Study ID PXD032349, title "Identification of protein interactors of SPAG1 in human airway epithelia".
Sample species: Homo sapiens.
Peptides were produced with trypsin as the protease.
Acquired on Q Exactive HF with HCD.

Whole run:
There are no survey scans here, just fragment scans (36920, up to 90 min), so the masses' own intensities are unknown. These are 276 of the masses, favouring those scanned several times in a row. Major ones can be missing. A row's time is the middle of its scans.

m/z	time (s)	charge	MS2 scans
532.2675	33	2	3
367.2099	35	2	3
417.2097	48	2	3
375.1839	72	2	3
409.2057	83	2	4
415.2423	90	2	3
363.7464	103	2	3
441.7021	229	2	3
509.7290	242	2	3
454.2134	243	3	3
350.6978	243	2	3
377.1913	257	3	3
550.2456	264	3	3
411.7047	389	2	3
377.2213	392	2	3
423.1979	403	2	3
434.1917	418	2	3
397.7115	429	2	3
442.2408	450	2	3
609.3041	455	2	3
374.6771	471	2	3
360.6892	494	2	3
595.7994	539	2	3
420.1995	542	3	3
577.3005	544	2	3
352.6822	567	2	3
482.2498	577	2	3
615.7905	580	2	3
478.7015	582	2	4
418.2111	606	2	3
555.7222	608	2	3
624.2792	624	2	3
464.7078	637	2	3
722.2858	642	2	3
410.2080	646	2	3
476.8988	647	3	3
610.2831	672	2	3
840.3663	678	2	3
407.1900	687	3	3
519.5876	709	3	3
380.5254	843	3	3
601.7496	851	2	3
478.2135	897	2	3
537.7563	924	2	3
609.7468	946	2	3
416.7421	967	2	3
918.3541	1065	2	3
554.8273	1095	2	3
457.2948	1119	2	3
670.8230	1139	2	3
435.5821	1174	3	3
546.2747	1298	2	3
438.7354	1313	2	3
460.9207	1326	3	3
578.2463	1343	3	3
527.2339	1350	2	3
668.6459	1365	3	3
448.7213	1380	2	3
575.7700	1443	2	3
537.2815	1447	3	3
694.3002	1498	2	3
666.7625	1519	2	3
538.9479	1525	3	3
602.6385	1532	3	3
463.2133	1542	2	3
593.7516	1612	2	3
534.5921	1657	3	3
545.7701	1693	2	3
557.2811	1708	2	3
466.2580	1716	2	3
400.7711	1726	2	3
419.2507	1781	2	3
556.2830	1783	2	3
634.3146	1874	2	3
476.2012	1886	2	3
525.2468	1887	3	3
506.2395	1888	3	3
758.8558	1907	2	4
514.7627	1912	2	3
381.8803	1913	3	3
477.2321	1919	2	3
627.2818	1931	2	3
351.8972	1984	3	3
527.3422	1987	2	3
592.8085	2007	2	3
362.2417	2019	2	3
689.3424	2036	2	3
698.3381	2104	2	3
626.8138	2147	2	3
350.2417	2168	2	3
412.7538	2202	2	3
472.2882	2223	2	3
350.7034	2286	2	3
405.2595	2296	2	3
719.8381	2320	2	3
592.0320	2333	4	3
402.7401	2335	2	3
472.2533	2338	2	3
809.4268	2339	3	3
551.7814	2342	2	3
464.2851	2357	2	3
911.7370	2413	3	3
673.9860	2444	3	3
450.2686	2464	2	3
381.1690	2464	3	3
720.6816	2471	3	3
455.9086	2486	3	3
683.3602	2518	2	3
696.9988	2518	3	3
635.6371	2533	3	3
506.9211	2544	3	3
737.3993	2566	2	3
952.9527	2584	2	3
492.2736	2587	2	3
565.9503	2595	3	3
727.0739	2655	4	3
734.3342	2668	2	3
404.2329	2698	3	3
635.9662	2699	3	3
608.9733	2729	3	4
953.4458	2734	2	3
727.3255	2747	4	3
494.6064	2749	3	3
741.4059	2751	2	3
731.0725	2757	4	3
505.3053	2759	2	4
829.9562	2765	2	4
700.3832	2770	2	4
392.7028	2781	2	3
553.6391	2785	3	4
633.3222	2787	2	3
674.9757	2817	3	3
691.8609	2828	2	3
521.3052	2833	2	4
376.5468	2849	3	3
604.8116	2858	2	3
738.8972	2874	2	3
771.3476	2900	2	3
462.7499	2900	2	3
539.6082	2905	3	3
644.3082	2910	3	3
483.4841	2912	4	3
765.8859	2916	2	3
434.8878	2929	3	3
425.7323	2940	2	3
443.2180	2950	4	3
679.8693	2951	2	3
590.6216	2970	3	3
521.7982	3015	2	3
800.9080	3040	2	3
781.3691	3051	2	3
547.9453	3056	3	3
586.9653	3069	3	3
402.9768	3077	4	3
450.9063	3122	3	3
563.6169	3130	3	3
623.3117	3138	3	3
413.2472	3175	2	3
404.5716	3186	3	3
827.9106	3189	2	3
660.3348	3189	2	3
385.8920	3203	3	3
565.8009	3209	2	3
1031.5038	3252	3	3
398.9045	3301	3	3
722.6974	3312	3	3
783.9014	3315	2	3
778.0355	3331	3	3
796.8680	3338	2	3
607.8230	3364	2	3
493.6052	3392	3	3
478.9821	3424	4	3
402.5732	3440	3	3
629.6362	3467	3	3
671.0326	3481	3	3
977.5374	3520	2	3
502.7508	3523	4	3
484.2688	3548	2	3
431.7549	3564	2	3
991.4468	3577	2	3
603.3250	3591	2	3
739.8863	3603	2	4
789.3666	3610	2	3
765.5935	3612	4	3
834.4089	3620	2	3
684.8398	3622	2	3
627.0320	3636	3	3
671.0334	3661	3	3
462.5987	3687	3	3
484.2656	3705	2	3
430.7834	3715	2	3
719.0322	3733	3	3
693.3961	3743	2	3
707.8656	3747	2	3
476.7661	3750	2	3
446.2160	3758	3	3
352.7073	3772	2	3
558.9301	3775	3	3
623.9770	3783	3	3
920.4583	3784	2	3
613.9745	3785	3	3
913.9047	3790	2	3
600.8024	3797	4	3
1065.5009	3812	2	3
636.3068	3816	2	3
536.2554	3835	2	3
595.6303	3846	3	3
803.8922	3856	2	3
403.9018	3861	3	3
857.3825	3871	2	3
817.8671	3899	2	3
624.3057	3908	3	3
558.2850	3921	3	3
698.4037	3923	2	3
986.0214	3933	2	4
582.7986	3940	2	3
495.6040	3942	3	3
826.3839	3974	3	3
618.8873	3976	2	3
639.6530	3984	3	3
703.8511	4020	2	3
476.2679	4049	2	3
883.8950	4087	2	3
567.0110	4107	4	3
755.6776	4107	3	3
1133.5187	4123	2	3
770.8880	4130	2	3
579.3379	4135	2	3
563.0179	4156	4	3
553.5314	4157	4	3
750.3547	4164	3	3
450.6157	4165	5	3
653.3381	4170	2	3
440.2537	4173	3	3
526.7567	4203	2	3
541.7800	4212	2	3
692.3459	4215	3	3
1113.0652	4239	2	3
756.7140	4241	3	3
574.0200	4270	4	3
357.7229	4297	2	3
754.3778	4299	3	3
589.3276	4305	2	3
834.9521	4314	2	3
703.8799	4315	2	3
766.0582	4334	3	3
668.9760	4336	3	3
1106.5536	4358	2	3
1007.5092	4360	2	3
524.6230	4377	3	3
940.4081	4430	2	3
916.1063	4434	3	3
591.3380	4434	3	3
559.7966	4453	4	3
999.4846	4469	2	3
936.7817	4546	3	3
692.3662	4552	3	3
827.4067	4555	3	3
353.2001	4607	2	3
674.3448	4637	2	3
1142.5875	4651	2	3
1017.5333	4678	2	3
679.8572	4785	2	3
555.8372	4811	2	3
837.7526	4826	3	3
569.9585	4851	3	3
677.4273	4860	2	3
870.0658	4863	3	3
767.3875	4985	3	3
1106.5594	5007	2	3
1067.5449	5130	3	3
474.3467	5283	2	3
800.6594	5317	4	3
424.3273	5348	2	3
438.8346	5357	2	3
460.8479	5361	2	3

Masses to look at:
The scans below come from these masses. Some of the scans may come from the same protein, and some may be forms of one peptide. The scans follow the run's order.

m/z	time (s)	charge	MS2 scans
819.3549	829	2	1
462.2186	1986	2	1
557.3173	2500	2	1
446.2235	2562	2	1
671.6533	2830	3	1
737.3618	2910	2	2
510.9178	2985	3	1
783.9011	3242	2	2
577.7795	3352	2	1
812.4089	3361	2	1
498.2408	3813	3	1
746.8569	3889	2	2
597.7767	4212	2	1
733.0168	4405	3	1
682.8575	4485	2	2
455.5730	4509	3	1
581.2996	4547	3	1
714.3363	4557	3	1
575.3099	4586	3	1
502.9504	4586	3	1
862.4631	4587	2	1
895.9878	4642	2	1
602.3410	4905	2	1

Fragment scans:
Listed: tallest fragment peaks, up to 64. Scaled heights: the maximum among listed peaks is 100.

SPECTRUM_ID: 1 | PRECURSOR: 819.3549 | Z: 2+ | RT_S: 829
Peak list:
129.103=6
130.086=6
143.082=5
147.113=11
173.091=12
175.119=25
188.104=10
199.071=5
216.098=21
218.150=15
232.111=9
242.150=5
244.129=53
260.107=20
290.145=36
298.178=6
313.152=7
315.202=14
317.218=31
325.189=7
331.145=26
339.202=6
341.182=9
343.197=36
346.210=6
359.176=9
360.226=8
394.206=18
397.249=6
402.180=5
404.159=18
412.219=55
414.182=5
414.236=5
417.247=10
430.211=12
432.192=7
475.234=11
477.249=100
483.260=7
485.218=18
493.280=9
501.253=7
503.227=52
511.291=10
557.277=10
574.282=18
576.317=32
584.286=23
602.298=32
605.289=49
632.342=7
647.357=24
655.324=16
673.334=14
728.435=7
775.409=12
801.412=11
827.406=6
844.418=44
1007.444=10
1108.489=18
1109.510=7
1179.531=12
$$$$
Peak identities: 129.103: y1-H2O, 130.086: y1-NH3, 147.113: y1, 188.104: a2, 199.071: b2-NH3, 216.098: b2, 346.210: y3, 417.247: y4, 632.342: y6, 844.418: y8, 1007.444: y9, 1108.489: y10, 1179.531: y11
Proposed peptide: NTDQATM[Dioxidation]PDNTAAQK
Certainty: toss-up
Protein: Myosin-14 (MYH14, Q7Z406), if the peptide is right

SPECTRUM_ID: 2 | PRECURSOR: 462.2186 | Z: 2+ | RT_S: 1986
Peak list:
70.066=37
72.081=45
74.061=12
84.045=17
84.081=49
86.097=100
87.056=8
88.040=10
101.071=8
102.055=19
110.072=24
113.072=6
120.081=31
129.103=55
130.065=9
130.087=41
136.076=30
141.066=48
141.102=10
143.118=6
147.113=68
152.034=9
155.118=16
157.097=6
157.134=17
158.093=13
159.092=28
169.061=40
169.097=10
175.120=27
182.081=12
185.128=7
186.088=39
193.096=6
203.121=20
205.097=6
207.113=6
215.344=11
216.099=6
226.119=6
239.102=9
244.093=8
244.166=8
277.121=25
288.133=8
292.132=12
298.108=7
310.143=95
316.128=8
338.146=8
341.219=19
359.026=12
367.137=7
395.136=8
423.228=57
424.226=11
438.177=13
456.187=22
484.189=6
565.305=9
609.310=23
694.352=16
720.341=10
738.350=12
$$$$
Peak identities: 84.045: immonium E-H2O, 84.081: immonium K-NH3, 86.097: immonium L/I, 87.056: immonium N, 102.055: immonium E, 129.103: y1-H2O, 130.087: y1-NH3, 147.113: y1, 158.093: a2, 159.092: immonium W, 169.061: b2-NH3, 186.088: b2, 216.099: int NE-CO, 244.093: int NE, 277.121: int LM[Dioxidation], 288.133: int EW-CO, 292.132: y2-H2O, 298.108: b3-NH3, 310.143: y2, 316.128: int EW, 423.228: y3, 609.310: y4, 720.341: y5-H2O, 738.350: y5
Proposed peptide: ANEWLM[Dioxidation]K
Certainty: very likely
Protein: Myosin-14 (MYH14, Q7Z406)

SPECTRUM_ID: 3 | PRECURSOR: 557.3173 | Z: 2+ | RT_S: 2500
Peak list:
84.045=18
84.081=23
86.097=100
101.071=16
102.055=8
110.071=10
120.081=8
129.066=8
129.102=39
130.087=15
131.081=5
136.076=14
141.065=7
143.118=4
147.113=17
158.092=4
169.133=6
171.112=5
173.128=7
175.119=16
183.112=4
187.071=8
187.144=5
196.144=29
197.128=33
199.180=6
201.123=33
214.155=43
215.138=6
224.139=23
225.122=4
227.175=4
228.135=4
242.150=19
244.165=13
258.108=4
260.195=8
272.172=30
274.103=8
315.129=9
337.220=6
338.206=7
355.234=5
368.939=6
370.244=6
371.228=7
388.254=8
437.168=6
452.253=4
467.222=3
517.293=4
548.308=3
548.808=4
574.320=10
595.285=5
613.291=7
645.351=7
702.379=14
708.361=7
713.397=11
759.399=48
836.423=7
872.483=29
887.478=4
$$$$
Peak identities: 84.045: immonium E-H2O, 84.081: immonium K-NH3, 86.097: immonium L/I, 101.071: a1, 102.055: immonium E, 129.066: int GA, 129.102: y1-H2O, 130.087: y1-NH3, 143.118: int LG-CO, 147.113: y1, 171.112: int LG, 187.071: int GE, 199.180: int LL-CO, 214.155: a2, 224.139: b2-H2O, 225.122: b2-NH3, 227.175: int LL, 228.135: int LGG, 242.150: b2, 258.108: int EQ, 260.195: y2, 315.129: int GEQ, 337.220: b3-H2O, 338.206: b3-NH3, 355.234: b3, 370.244: y3-H2O, 371.228: y3-NH3, 388.254: y3, 452.253: b5-NH3, 517.293: y4, 548.308: prec-H2O++, 548.808: prec-NH3++, 574.320: y5, 645.351: y6, 702.379: y7, 708.361: b8-H2O, 759.399: y8, 836.423: b9-H2O, 872.483: y9
Proposed peptide: QLLGGAGEQLK
Certainty: near certain
Protein: Myosin-14 (MYH14, Q7Z406)

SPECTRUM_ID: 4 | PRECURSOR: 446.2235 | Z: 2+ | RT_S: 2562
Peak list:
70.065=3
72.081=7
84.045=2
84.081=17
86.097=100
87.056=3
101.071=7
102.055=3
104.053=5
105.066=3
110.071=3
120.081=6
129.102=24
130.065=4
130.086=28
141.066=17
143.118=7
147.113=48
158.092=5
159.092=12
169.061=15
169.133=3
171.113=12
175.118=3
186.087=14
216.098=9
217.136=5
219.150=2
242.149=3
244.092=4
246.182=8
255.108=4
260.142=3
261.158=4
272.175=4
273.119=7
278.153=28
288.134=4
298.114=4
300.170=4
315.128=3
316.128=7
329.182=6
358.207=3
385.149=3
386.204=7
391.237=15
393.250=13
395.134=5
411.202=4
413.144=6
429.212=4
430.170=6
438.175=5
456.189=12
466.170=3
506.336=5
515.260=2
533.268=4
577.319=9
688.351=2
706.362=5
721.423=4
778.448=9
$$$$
Compared with scan 2, this peptide measures about 31.99 Da lighter. Recurring here: that scan's b2 and y1. Moved by the same mass: scan 2's y2 to 278.153, y3 to 391.237, y4 to 577.319, y5 to 706.362.
Peak identities: 84.045: immonium E-H2O, 84.081: immonium K-NH3, 86.097: immonium L/I, 87.056: immonium N, 102.055: immonium E, 104.053: immonium M, 129.102: y1-H2O, 130.086: y1-NH3, 147.113: y1, 158.092: a2, 159.092: immonium W, 169.061: b2-NH3, 186.087: b2, 216.098: int NE-CO, 244.092: int NE, 260.142: y2-H2O, 272.175: int WL-CO, 278.153: y2, 288.134: int EW-CO, 300.170: int WL, 315.128: b3, 316.128: int EW, 391.237: y3, 411.202: int EWL-H2O, 429.212: int EWL, 430.170: int NEW, 577.319: y4, 688.351: y5-H2O, 706.362: y5
Proposed peptide: ANEWLMK
Certainty: near certain
Protein: Myosin-14 (MYH14, Q7Z406)
Probable co-eluting peptide: LGSQIFVK (2+, m/z 446.27): 171.113: b2, 246.182: y2, 386.204: b4, 393.250: y3, 506.336: y4, 721.423: y6, 778.448: y7

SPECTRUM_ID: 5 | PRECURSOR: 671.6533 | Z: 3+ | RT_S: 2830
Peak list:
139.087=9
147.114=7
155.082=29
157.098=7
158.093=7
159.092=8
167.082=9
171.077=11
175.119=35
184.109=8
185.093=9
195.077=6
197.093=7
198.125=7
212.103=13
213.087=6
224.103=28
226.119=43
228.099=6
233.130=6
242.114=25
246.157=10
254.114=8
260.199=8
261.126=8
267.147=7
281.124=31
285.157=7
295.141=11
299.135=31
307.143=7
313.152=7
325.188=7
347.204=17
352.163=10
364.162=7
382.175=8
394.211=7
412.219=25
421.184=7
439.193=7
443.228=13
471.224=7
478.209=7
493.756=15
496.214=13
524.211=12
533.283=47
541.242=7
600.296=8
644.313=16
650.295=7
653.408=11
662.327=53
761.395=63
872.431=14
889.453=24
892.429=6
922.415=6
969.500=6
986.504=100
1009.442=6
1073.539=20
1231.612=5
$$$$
Peak identities: 155.082: int GP, 157.098: int PS-CO, 158.093: y1-NH3, 159.092: immonium W, 167.082: int PS-H2O, 175.119: y1, 184.109: a2, 185.093: int PS, 198.125: int PQ-CO, 212.103: b2, 224.103: int PGS-H2O, 226.119: int PQ, 242.114: int PGS, 246.157: y2, 267.147: y4++, 281.124: b3-H2O, 295.141: int SPQ-H2O, 299.135: b3, 313.152: int SPQ, 325.188: int PQV, 347.204: y3, 352.163: b4-H2O, 412.219: int SPQV, 493.756: y8++, 533.283: y4, 541.242: b7, 644.313: y5-H2O, 662.327: y5, 761.395: y6, 872.431: y7-NH3, 889.453: y7, 892.429: y19-H2O++, 986.504: y8, 1009.442: b13-H2O, 1073.539: y9, 1231.612: y11
Proposed peptide: [Carbamidomethyl]-GPSAGGGPGSGTSPQVEWTAR
Certainty: toss-up
Protein: Myosin-14 (MYH14, Q7Z406), if the peptide is right

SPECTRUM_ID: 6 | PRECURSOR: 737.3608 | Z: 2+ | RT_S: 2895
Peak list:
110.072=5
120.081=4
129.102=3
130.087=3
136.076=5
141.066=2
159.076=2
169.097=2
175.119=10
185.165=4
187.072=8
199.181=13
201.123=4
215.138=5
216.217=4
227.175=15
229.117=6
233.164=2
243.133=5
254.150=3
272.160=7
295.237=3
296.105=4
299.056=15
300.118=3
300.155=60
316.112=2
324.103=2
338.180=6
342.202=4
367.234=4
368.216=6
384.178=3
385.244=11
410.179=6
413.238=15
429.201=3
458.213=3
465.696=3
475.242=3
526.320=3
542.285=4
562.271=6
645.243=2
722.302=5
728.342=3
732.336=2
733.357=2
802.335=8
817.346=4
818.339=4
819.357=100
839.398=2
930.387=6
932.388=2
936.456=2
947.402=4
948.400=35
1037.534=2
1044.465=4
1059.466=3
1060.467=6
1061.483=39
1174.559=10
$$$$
Peak identities: 110.072: immonium H, 136.076: immonium Y, 159.076: a2, 175.119: y1, 187.072: b2, 199.181: int LL-CO, 201.123: int DL-CO, 215.138: int LE-CO, 227.175: int LL, 229.117: int DL, 243.133: int LE, 272.160: a3, 300.155: b3, 338.180: y2, 342.202: int DLL, 385.244: a4, 410.179: y6++, 413.238: b4, 458.213: y3-NH3, 465.696: y7-H2O++, 475.242: y3, 526.320: b5, 562.271: y4, 645.243: int PC[Carbamidomethyl]SHY, 722.302: y5, 802.335: y6-NH3, 819.357: y6, 930.387: y7-H2O, 948.400: y7, 1044.465: y8-NH3, 1061.483: y8, 1174.559: y9
Proposed peptide: ADLLLEPC[Carbamidomethyl]SHYR
Certainty: near certain
Protein: Myosin-14 (MYH14, Q7Z406)

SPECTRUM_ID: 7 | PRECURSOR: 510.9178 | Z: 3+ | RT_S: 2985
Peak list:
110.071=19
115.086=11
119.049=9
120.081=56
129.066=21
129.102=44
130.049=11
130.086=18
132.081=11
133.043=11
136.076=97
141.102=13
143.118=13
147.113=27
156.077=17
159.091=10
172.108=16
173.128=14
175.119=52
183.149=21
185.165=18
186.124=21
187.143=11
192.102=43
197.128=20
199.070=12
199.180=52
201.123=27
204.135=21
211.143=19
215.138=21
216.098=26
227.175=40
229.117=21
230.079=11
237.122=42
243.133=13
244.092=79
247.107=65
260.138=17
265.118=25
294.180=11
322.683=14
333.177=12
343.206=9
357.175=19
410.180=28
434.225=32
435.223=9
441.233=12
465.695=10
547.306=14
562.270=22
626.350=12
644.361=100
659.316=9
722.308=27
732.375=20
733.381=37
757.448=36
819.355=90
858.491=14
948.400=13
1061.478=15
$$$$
Relative to scan 6, the neutral mass is about 57.02 Da heavier. Recurring here: scan 6's y1, y4, y5, y6, y6++, y7 and y8. Shifted by that mass: that scan's b2 to 244.092, b3 to 357.175.
Peak identities: 110.071: immonium H, 129.066: b1, 133.043: immonium C(cam), 136.076: immonium Y, 175.119: y1, 216.098: a2, 244.092: b2, 357.175: b3, 410.180: y6++, 465.695: y7-H2O++, 562.270: y4, 722.308: y5, 819.355: y6, 948.400: y7, 1061.478: y8
Proposed peptide: [Carbamidomethyl]-ADLLLEPC[Carbamidomethyl]SHYR
Certainty: likely
Other contenders: AD[Carbamidomethyl]LLLEPC[Carbamidomethyl]SHYR - long shot
Same sequence; the site is what is uncertain.
Protein: Myosin-14 (MYH14, Q7Z406)

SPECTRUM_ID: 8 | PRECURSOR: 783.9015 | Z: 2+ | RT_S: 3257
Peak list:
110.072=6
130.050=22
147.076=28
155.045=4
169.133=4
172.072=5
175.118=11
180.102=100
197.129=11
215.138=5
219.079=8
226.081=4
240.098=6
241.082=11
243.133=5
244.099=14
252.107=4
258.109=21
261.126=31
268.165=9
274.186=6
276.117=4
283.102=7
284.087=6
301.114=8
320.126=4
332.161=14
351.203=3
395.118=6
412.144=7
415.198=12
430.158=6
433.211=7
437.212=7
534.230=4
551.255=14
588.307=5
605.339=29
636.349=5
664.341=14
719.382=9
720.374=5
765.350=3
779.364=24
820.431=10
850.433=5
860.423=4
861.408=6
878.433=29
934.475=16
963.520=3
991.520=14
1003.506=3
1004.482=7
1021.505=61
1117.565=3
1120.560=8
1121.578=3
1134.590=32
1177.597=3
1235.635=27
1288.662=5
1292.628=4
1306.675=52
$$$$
Peak identities: 175.118: y1, 197.129: b2-CH4SO, 215.138: int TL, 219.079: int M[Oxidation]A, 261.126: b2, 268.165: b3-CH4SO, 274.186: y2, 320.126: int M[Oxidation]AT, 332.161: b3, 415.198: b4-H2O, 433.211: b4, 588.307: y5-NH3, 605.339: y5, 719.382: y6, 820.431: y7, 934.475: y8, 1004.482: y9-NH3, 1021.505: y9, 1117.565: y10-NH3, 1134.590: y10, 1235.635: y11, 1288.662: y12-H2O, 1306.675: y12
Proposed peptide: LM[Oxidation]ATLSNTNPSFVR
Certainty: near certain
Protein: Myosin-14 (MYH14, Q7Z406)

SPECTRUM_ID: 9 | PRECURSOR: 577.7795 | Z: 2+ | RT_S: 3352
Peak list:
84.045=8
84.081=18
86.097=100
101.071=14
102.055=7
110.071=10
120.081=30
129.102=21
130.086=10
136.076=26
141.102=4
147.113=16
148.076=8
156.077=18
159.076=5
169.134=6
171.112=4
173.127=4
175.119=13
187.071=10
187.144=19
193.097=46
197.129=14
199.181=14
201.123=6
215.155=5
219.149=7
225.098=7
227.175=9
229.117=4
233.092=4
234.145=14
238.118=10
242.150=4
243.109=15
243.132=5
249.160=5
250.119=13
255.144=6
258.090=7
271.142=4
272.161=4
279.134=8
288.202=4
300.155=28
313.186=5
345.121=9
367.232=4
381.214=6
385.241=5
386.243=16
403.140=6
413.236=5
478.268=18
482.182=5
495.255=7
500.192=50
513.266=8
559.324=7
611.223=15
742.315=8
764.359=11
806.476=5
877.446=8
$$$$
Relative to scan 6, this peptide measures about 319.16 Da lighter. The peaks in common include that scan's b2, b3 and b4. Shifted by that mass: scan 6's y3 to 156.077 (y1 here), y4 to 243.109 (y2 here), y5 to 403.140 (y3 here), y6 to 500.192 (y4 here), y8 to 742.315 (y6 here).
Peak identities: 84.045: immonium E-H2O, 86.097: immonium L/I, 102.055: immonium E, 110.071: immonium H, 156.077: y1, 159.076: a2, 187.071: b2, 225.098: y2-H2O, 243.109: y2, 272.161: a3, 300.155: b3, 345.121: int PC[Carbamidomethyl]S, 403.140: y3, 413.236: b4, 482.182: y4-H2O, 500.192: y4, 611.223: y5-H2O, 742.315: y6
Proposed peptide: ADLLLEPC[Carbamidomethyl]SH
Certainty: near certain
Protein: Myosin-14 (MYH14, Q7Z406)

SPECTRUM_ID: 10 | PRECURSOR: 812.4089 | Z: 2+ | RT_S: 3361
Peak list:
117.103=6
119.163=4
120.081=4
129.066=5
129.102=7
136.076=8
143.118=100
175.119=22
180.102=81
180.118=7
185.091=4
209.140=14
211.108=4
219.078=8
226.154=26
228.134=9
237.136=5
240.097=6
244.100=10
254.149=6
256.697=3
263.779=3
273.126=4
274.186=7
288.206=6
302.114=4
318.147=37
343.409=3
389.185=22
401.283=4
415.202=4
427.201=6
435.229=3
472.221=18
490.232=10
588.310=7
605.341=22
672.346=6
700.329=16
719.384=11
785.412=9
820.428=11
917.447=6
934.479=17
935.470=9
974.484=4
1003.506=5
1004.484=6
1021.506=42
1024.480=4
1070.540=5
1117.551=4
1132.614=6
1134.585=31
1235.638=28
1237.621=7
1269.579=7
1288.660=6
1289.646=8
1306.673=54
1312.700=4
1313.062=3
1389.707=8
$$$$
Compared with scan 8, this peptide measures about 57.01 Da heavier. Shared peaks include that scan's y5, y6, y7, y8, y9, y10, y11 and y12. Moved by the same mass: that scan's b2 to 318.147, b3 to 389.185, b4 to 490.232.
Peak identities: 120.081: immonium F, 143.118: a1, 175.119: y1, 185.091: int PS, 219.078: int M[Oxidation]A, 254.149: b2-CH4SO, 274.186: y2, 318.147: b2, 389.185: b3, 472.221: b4-H2O, 490.232: b4, 588.310: y5-NH3, 605.341: y5, 672.346: b6-H2O, 719.384: y6, 820.428: y7, 917.447: y8-NH3, 934.479: y8, 1003.506: y9-H2O, 1004.484: y9-NH3, 1021.506: y9, 1117.551: y10-NH3, 1134.585: y10, 1235.638: y11, 1288.660: y12-H2O, 1289.646: y12-NH3, 1306.673: y12, 1389.707: y13-CH4SO
Proposed peptide: [Carbamidomethyl]-LM[Oxidation]ATLSNTNPSFVR
Certainty: very likely
Protein: Myosin-14 (MYH14, Q7Z406)

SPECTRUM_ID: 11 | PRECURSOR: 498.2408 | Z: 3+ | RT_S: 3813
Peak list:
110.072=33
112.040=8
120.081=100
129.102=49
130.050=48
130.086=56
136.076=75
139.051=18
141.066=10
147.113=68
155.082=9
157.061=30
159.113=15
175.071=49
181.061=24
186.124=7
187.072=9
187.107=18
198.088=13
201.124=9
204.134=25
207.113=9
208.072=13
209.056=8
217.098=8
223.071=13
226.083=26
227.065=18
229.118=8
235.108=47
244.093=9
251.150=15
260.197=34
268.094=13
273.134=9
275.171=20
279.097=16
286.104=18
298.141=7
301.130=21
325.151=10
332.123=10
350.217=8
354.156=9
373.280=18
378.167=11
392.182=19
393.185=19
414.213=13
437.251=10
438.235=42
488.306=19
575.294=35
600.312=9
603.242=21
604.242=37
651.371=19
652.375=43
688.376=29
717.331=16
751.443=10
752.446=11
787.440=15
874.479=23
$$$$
Peak identities: 110.072: immonium H, 120.081: immonium F, 129.102: y1-H2O, 130.050: a1, 130.086: y1-NH3, 136.076: immonium Y, 147.113: y1, 186.124: y2-H2O, 187.072: int AD, 187.107: y2-NH3, 204.134: y2, 207.113: int FS-CO, 217.098: int FS-H2O, 235.108: int FS, 251.150: int LH, 268.094: b2-H2O, 273.134: int HY-CO, 275.171: y3, 286.104: b2, 301.130: int HY, 350.217: int VLH, 414.213: int LHY, 437.251: int SVLH, 438.235: y4, 575.294: y5, 688.376: y6, 787.440: y7, 874.479: y8
Proposed peptide: [Acetyl]-DQADFSVLHYAGK
Certainty: likely
Protein: Myosin-14 (MYH14, Q7Z406), if the peptide is right

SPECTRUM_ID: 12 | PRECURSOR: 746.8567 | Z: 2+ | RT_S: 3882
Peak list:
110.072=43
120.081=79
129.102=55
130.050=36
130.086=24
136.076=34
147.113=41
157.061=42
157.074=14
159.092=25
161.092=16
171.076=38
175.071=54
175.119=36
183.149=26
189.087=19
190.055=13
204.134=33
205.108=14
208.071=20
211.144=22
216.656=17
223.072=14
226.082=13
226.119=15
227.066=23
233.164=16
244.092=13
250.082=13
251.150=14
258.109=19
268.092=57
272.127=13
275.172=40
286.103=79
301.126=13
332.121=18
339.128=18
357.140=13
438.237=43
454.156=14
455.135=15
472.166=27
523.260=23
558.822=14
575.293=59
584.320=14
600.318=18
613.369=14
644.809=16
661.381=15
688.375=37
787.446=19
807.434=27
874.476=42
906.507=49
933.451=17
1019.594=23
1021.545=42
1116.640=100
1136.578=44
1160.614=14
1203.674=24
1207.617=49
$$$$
Peak identities: 110.072: immonium H, 120.081: immonium F, 129.102: y1-H2O, 130.050: a1, 130.086: y1-NH3, 136.076: immonium Y, 147.113: y1, 204.134: y2, 251.150: int LH, 258.109: a2, 268.092: b2-H2O, 275.172: y3, 286.103: b2, 339.128: b3-H2O, 357.140: b3, 438.237: y4, 454.156: b4-H2O, 455.135: b4-NH3, 472.166: b4, 575.293: y5, 688.375: y6, 787.446: y7, 874.476: y8, 1021.545: y9, 1136.578: y10, 1207.617: y11
Proposed peptide: [Acetyl]-DQADFSVLHYAGK
Certainty: toss-up
Protein: Myosin-14 (MYH14, Q7Z406), if the peptide is right

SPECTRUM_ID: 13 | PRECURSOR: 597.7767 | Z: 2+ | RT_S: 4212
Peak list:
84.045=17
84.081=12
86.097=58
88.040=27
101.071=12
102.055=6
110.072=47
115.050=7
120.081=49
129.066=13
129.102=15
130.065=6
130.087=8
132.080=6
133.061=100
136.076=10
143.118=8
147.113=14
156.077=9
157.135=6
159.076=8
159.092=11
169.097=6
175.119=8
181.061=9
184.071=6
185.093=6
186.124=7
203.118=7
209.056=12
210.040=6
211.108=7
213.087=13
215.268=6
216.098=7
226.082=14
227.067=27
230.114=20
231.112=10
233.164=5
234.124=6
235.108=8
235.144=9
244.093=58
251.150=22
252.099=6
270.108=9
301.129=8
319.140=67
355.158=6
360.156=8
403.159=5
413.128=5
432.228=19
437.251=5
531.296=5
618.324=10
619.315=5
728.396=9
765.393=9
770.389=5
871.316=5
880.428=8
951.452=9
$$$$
Peak identities: 84.045: immonium Q-NH3, 86.097: immonium L/I, 88.040: a1, 101.071: immonium Q, 110.072: immonium H, 120.081: immonium F, 136.076: immonium Y, 216.098: a2, 226.082: b2-H2O, 227.067: b2-NH3, 235.108: int FS, 244.093: b2, 251.150: int LH, 301.129: y2-H2O, 319.140: y2, 413.128: b4-NH3, 432.228: y3, 437.251: int SVLH, 531.296: y4, 618.324: y5, 765.393: y6, 880.428: y7, 951.452: y8
Proposed peptide: DQADFSVLHY
Certainty: near certain
Protein: Myosin-14 (MYH14, Q7Z406)

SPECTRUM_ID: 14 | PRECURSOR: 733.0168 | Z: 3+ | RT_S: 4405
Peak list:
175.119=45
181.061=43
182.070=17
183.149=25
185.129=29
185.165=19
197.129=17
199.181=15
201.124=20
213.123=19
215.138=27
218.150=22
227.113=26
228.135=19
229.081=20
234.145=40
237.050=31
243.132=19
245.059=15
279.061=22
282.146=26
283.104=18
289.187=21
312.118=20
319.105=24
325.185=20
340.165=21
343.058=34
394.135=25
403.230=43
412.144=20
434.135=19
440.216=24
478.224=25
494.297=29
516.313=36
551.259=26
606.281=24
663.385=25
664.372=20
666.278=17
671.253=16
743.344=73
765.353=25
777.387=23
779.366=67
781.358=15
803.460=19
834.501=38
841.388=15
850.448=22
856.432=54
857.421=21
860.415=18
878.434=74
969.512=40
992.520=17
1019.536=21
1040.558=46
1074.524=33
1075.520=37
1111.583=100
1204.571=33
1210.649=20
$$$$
Peak identities: 175.119: y1, 319.105: b2, 325.185: int PLN, 434.135: b3, 440.216: int DPLN, 478.224: y4, 606.281: y5, 743.344: y6, 777.387: y14++, 856.432: y7, 860.415: b15++, 969.512: y8, 1040.558: y9, 1111.583: y10, 1210.649: y11
Proposed peptide: [Carbamidomethyl]-NM[Oxidation]DPLNDNVAALLHQSTDR
Certainty: likely
Other contenders: NM[Oxidation]D[Carbamidomethyl]PLNDNVAALLHQSTDR - long shot
Same sequence; the site is what is uncertain.
Protein: Myosin-14 (MYH14, Q7Z406)

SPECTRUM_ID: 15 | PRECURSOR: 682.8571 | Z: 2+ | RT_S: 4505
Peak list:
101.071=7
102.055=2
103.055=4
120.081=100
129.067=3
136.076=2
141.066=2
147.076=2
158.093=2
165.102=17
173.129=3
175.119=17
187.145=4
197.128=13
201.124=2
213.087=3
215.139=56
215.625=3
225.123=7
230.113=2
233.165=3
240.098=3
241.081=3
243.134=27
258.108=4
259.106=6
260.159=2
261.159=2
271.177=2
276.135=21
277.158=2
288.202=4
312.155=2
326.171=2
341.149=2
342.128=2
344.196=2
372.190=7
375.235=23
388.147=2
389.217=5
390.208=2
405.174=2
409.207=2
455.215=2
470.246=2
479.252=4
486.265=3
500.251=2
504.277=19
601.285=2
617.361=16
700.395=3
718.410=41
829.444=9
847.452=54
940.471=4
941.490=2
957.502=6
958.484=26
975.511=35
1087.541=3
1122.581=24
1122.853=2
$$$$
Peak identities: 101.071: immonium Q, 102.055: a1, 120.081: immonium F, 158.093: y1-NH3, 173.129: int SL-CO, 175.119: y1, 201.124: int SL, 215.139: a2, 225.123: b2-H2O, 230.113: int QE-CO, 233.165: int LF-CO, 240.098: int QE-H2O, 243.134: b2, 258.108: int QE, 261.159: int LF, 271.177: y2-NH3, 276.135: int FQ, 288.202: y2, 372.190: b3-H2O, 375.235: y3, 389.217: int LFQ, 405.174: int FQE, 479.252: y8-H2O++, 486.265: y4-H2O, 500.251: b4-H2O, 504.277: y4, 617.361: y5, 700.395: y6-H2O, 718.410: y6, 829.444: y7-H2O, 847.452: y7, 957.502: y8-H2O, 958.484: y8-NH3, 975.511: y8, 1122.581: y9
Proposed peptide: ELFQETLESLR
Certainty: near certain
Protein: Myosin-14 (MYH14, Q7Z406)

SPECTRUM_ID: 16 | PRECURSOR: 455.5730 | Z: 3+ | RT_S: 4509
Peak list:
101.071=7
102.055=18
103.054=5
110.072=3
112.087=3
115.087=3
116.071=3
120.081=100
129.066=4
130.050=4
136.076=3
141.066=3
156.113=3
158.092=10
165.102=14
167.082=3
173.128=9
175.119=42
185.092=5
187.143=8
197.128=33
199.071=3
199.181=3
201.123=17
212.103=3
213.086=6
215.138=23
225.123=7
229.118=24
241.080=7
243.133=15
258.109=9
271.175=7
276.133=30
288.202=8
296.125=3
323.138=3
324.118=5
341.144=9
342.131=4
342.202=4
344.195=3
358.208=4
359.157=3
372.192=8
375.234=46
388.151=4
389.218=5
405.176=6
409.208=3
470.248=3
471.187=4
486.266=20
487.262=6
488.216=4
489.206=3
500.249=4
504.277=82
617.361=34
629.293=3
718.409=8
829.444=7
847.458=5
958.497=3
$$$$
Same neutral mass as scan 15, at another charge and at about the same time. The peaks in common include scan 15's b2, y1, y2, y3, y4, y5, y6 and y7.
Peak identities: 101.071: immonium Q, 102.055: a1, 112.087: immonium R-NH3, 120.081: immonium F, 158.092: y1-NH3, 173.128: int SL-CO, 175.119: y1, 201.123: int SL, 215.138: a2, 225.123: b2-H2O, 243.133: b2, 258.109: int QE, 271.175: y2-NH3, 276.133: int FQ, 288.202: y2, 341.144: int QET-H2O, 358.208: y3-NH3, 359.157: int QET, 372.192: b3-H2O, 375.234: y3, 389.218: int LFQ, 405.176: int FQE, 486.266: y4-H2O, 500.249: b4-H2O, 504.277: y4, 617.361: y5, 629.293: b5-H2O, 718.409: y6, 829.444: y7-H2O, 847.458: y7
Proposed peptide: ELFQETLESLR
Certainty: near certain
Protein: Myosin-14 (MYH14, Q7Z406)

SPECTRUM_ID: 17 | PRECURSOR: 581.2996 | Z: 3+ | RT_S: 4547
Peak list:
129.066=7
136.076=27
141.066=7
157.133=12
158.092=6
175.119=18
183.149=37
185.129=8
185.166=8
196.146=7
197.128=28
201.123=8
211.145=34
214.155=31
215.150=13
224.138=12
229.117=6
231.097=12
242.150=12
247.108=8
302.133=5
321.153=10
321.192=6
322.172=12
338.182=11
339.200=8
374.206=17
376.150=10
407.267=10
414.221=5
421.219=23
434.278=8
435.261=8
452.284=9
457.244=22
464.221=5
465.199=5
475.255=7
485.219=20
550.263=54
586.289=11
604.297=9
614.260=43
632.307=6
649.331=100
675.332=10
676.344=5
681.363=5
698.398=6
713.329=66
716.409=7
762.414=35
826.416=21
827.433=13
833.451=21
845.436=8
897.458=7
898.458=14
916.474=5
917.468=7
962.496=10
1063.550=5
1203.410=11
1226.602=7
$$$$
Peak identities: 136.076: immonium Y, 158.092: y1-NH3, 175.119: y1, 214.155: a2, 224.138: b2-H2O, 242.150: b2, 302.133: int TEA, 321.153: y2-NH3, 321.192: b3-H2O, 322.172: b3-NH3, 338.182: y2, 339.200: b3, 374.206: int PIY, 421.219: y3-CH4SO, 434.278: b4-H2O, 435.261: b4-NH3, 452.284: b4, 465.199: int YTEA, 475.255: int PIYT, 485.219: y3, 550.263: y4-CH4SO, 604.297: int PIYTE, 614.260: y4, 649.331: y5-CH4SO, 675.332: int PIYTEA, 698.398: b6-H2O, 713.329: y5, 716.409: b6, 762.414: y6-CH4SO, 826.416: y6, 827.433: b7-H2O, 833.451: y7-CH4SO, 845.436: b7, 897.458: y7, 898.458: b8-H2O, 916.474: b8, 962.496: y8-CH4SO, 1226.602: y10-CH4SO
Proposed peptide: QLPIYTEAIVEM[Oxidation]YR
Certainty: near certain
Protein: Myosin-14 (MYH14, Q7Z406)

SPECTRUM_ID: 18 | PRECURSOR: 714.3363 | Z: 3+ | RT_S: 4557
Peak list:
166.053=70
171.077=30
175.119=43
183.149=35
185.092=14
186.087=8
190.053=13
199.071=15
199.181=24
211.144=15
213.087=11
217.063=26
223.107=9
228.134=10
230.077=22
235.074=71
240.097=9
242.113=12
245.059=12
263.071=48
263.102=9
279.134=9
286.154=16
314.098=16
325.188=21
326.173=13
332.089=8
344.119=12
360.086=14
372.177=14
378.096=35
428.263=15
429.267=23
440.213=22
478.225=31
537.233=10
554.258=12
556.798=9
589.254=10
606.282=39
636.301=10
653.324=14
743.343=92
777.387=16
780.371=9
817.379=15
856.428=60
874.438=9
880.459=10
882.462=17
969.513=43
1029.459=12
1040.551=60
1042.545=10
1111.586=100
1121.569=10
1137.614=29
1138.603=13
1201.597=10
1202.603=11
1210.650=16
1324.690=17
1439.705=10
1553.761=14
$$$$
Peak identities: 175.119: y1, 183.149: int PL-CO, 185.092: int DP-CO, 199.071: b2-CH4SO, 211.144: int PL, 213.087: int DP, 228.134: int LN, 230.077: int ND, 235.074: a2, 245.059: b2-H2O, 263.071: b2, 314.098: b3-CH4SO, 325.188: int PLN, 326.173: int DPL, 344.119: int NDN, 360.086: b3-H2O, 372.177: y6++, 378.096: b3, 440.213: int DPLN, 478.225: y4, 554.258: int PLNDN, 589.254: y5-NH3, 606.282: y5, 653.324: int PLNDNV, 743.343: y6, 777.387: y14++, 856.428: y7, 882.462: y16++, 969.513: y8, 1040.551: y9, 1111.586: y10, 1210.650: y11, 1324.690: y12, 1439.705: y13, 1553.761: y14
Proposed peptide: N[Deamidated]M[Oxidation]DPLNDNVAALLHQSTDR
Certainty: near certain
Protein: Myosin-14 (MYH14, Q7Z406)

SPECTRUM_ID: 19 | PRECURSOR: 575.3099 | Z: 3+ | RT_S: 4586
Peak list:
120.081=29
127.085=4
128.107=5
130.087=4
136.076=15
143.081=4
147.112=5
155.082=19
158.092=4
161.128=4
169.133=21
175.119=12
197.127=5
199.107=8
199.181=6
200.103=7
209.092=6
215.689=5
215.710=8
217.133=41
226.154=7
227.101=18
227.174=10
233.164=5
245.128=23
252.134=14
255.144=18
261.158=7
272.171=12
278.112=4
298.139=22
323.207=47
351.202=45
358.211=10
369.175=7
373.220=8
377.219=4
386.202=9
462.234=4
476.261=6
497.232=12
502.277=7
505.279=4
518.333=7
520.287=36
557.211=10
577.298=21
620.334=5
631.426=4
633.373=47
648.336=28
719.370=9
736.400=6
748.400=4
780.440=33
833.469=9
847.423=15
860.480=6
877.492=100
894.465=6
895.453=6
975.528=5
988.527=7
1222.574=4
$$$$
Peak identities: 120.081: immonium F, 127.085: a2, 143.081: int AA, 155.082: b2, 158.092: y1-NH3, 169.133: int PV-CO, 175.119: y1, 197.127: int PV, 199.107: int TP, 200.103: int AQ, 209.092: int PE-H2O, 217.133: int PF-CO, 227.101: int PE, 233.164: int FL-CO, 245.128: int PF, 252.134: b3, 255.144: y2-NH3, 261.158: int FL, 272.171: y2, 298.139: int PEA, 323.207: a4, 351.202: b4, 358.211: int PFL, 369.175: int PEAA, 373.220: y3, 497.232: int PEAAQ, 502.277: y4-H2O, 505.279: int PFLF, 520.287: y4, 577.298: b6, 633.373: y5, 648.336: b7, 719.370: b8, 780.440: y6, 847.423: b9, 877.492: y7, 988.527: y8-NH3
Proposed peptide: PGPVPEAAQPFLFTPR
Certainty: near certain
Protein: Myosin-14 (MYH14, Q7Z406)

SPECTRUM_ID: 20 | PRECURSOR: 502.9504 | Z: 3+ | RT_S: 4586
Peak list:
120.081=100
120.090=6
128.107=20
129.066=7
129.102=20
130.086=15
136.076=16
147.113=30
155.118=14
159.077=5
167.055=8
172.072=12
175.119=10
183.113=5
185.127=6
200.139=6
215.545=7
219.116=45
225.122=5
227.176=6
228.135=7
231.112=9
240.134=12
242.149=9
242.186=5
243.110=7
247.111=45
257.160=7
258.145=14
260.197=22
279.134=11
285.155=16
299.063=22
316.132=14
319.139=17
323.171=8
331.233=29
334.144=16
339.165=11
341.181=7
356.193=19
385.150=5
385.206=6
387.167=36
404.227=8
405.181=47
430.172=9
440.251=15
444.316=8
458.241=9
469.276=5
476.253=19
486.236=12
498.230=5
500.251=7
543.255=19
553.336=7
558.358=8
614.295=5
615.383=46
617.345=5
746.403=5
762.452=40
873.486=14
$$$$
Peak identities: 120.081: immonium F, 129.102: y1-H2O, 130.086: y1-NH3, 147.113: y1, 159.077: int SA, 172.072: int GN, 183.113: b2-CH4SO, 185.127: int IA, 200.139: int NI-CO, 219.116: a2, 228.135: int NI, 240.134: int VSA-H2O, 242.149: int LQ, 242.186: y2-H2O, 247.111: b2, 258.145: int VSA, 260.197: y2, 285.155: int GNI, 316.132: b3-H2O, 319.139: int FGN, 331.233: y3, 334.144: b3, 341.181: b4-CH4SO, 356.193: int GNIA, 387.167: b4-H2O, 405.181: b4, 440.251: b5-CH4SO, 444.316: y4, 486.236: b5-H2O, 553.336: b6-CH4SO, 558.358: y5, 615.383: y6, 762.452: y7, 873.486: y8-NH3
Proposed peptide: M[Oxidation]VSAVLQFGNIALK
Certainty: near certain
Protein: Myosin-14 (MYH14, Q7Z406)

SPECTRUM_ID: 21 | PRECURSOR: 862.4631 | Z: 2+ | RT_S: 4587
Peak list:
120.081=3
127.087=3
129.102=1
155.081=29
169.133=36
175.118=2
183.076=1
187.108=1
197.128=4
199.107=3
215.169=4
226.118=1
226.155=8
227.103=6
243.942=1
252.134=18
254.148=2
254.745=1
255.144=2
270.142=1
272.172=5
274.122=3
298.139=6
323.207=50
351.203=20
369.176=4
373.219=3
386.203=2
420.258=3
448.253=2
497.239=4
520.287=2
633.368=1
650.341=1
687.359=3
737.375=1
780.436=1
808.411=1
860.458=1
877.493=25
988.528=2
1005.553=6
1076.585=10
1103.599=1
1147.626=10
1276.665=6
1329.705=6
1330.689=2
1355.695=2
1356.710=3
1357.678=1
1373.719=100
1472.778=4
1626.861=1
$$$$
The same neutral mass as scan 19, at another charge and at about the same time. The peaks in common include that scan's b4, y1, y2, y3, y4, y5, y6 and y7.
Peak identities: 120.081: immonium F, 127.087: a2, 155.081: b2, 169.133: int PV-CO, 175.118: y1, 197.128: int PV, 199.107: int TP, 226.118: int QP, 227.103: int PE, 252.134: b3, 254.148: int GPV, 255.144: y2-NH3, 272.172: y2, 298.139: int PEA, 323.207: a4, 351.203: b4, 369.176: int PEAA, 373.219: y3, 420.258: a5, 448.253: b5, 497.239: int PEAAQ, 520.287: y4, 633.368: y5, 687.359: y12++, 780.436: y6, 860.458: y7-NH3, 877.493: y7, 988.528: y8-NH3, 1005.553: y8, 1076.585: y9, 1147.626: y10, 1276.665: y11, 1355.695: y12-H2O, 1356.710: y12-H2O iso1, 1373.719: y12, 1472.778: y13, 1626.861: y15
Proposed peptide: PGPVPEAAQPFLFTPR
Certainty: near certain
Protein: Myosin-14 (MYH14, Q7Z406)

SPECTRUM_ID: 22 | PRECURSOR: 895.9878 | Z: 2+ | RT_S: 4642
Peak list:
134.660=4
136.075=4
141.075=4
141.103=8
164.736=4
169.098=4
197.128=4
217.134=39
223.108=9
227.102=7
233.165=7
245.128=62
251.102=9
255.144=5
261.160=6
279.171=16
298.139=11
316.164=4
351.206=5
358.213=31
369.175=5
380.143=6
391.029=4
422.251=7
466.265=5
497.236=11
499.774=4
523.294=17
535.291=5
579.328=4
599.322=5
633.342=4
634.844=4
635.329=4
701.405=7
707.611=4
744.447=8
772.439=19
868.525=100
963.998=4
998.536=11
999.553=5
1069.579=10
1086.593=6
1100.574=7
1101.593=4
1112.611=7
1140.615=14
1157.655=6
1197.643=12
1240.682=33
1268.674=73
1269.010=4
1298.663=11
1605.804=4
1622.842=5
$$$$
Peak identities: 141.103: a2, 169.098: b2, 261.160: y2-H2O, 279.171: y2, 298.139: int PEA, 351.206: int PGPV, 358.213: int PFL, 369.175: int PEAA, 422.251: b4, 497.236: int PEAAQ, 499.774: b10++, 523.294: y4, 535.291: b11++, 634.844: b13++, 744.447: a8, 772.439: b8, 998.536: b10, 1069.579: b11, 1100.574: y10-H2O, 1140.615: b12, 1197.643: y11-H2O, 1240.682: a13, 1268.674: b13, 1622.842: y15
Proposed peptide: APPRPGPVPEAAQPFLF
Certainty: near certain
Protein: Myosin-14 (MYH14, Q7Z406)

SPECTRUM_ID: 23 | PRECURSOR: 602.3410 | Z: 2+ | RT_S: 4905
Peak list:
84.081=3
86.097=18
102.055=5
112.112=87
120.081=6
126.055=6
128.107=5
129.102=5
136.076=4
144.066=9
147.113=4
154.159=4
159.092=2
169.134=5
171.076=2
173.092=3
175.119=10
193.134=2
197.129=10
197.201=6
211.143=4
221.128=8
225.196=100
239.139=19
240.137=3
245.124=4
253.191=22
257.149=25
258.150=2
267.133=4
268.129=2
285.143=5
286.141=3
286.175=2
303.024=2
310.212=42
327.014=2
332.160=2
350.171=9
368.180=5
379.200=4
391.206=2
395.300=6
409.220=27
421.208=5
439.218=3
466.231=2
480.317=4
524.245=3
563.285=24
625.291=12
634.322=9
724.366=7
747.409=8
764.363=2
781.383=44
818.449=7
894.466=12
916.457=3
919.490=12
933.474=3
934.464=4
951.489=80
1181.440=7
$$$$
Peak identities: 86.097: immonium L/I, 112.112: a1, 120.081: immonium F, 175.119: y1, 225.196: a2, 245.124: y2-NH3, 253.191: b2, 310.212: b3, 391.206: y3-H2O, 409.220: y3, 480.317: b5, 524.245: y4, 625.291: y5, 724.366: y6, 764.363: y7-NH3, 781.383: y7, 894.466: y8, 933.474: y9-H2O, 934.464: y9-NH3, 951.489: y9
Proposed peptide: [Delta:H(2)C(2)]-LLGLGVTDFSR
Certainty: very likely
Protein: Myosin-14 (MYH14, Q7Z406)

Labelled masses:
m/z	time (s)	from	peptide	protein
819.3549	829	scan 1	NTDQATM[Dioxidation]PDNTAAQK (only a guess)	MYH14, if the peptide is right
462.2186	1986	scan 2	ANEWLM[Dioxidation]K	MYH14
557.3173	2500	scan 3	QLLGGAGEQLK	MYH14
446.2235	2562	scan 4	ANEWLMK	MYH14
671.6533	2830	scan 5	[Carbamidomethyl]-GPSAGGGPGSGTSPQVEWTAR (only a guess)	MYH14, if the peptide is right
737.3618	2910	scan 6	ADLLLEPC[Carbamidomethyl]SHYR	MYH14
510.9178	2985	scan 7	[Carbamidomethyl]-ADLLLEPC[Carbamidomethyl]SHYR (site uncertain)	MYH14
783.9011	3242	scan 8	LM[Oxidation]ATLSNTNPSFVR	MYH14
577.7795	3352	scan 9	ADLLLEPC[Carbamidomethyl]SH	MYH14
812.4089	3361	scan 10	[Carbamidomethyl]-LM[Oxidation]ATLSNTNPSFVR	MYH14
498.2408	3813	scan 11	[Acetyl]-DQADFSVLHYAGK (uncertain)	MYH14, if the peptide is right
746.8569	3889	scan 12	[Acetyl]-DQADFSVLHYAGK (only a guess)	MYH14, if the peptide is right
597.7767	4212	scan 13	DQADFSVLHY	MYH14
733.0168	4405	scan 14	[Carbamidomethyl]-NM[Oxidation]DPLNDNVAALLHQSTDR (site uncertain)	MYH14
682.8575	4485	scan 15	ELFQETLESLR	MYH14
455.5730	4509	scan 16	ELFQETLESLR	MYH14
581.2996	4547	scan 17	QLPIYTEAIVEM[Oxidation]YR	MYH14
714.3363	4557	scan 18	N[Deamidated]M[Oxidation]DPLNDNVAALLHQSTDR	MYH14
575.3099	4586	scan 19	PGPVPEAAQPFLFTPR	MYH14
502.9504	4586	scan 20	M[Oxidation]VSAVLQFGNIALK	MYH14
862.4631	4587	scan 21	PGPVPEAAQPFLFTPR	MYH14
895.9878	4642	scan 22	APPRPGPVPEAAQPFLF	MYH14
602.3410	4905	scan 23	[Delta:H(2)C(2)]-LLGLGVTDFSR	MYH14

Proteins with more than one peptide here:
- Scans 2, 3, 4, 6, 7, 8, 9, 10, 13, 14, 15, 16, 17, 18, 19, 20, 21, 22 and 23: 13 peptides of Myosin-14 (MYH14, Q7Z406). These scans cover residues 13-32, 150-163, 306-328, 343-353, 368-381, 403-413, 590-599, 607-632 and 681-694 of its 1995 residues. Scans 1, 5, 11 and 12 may belong here too.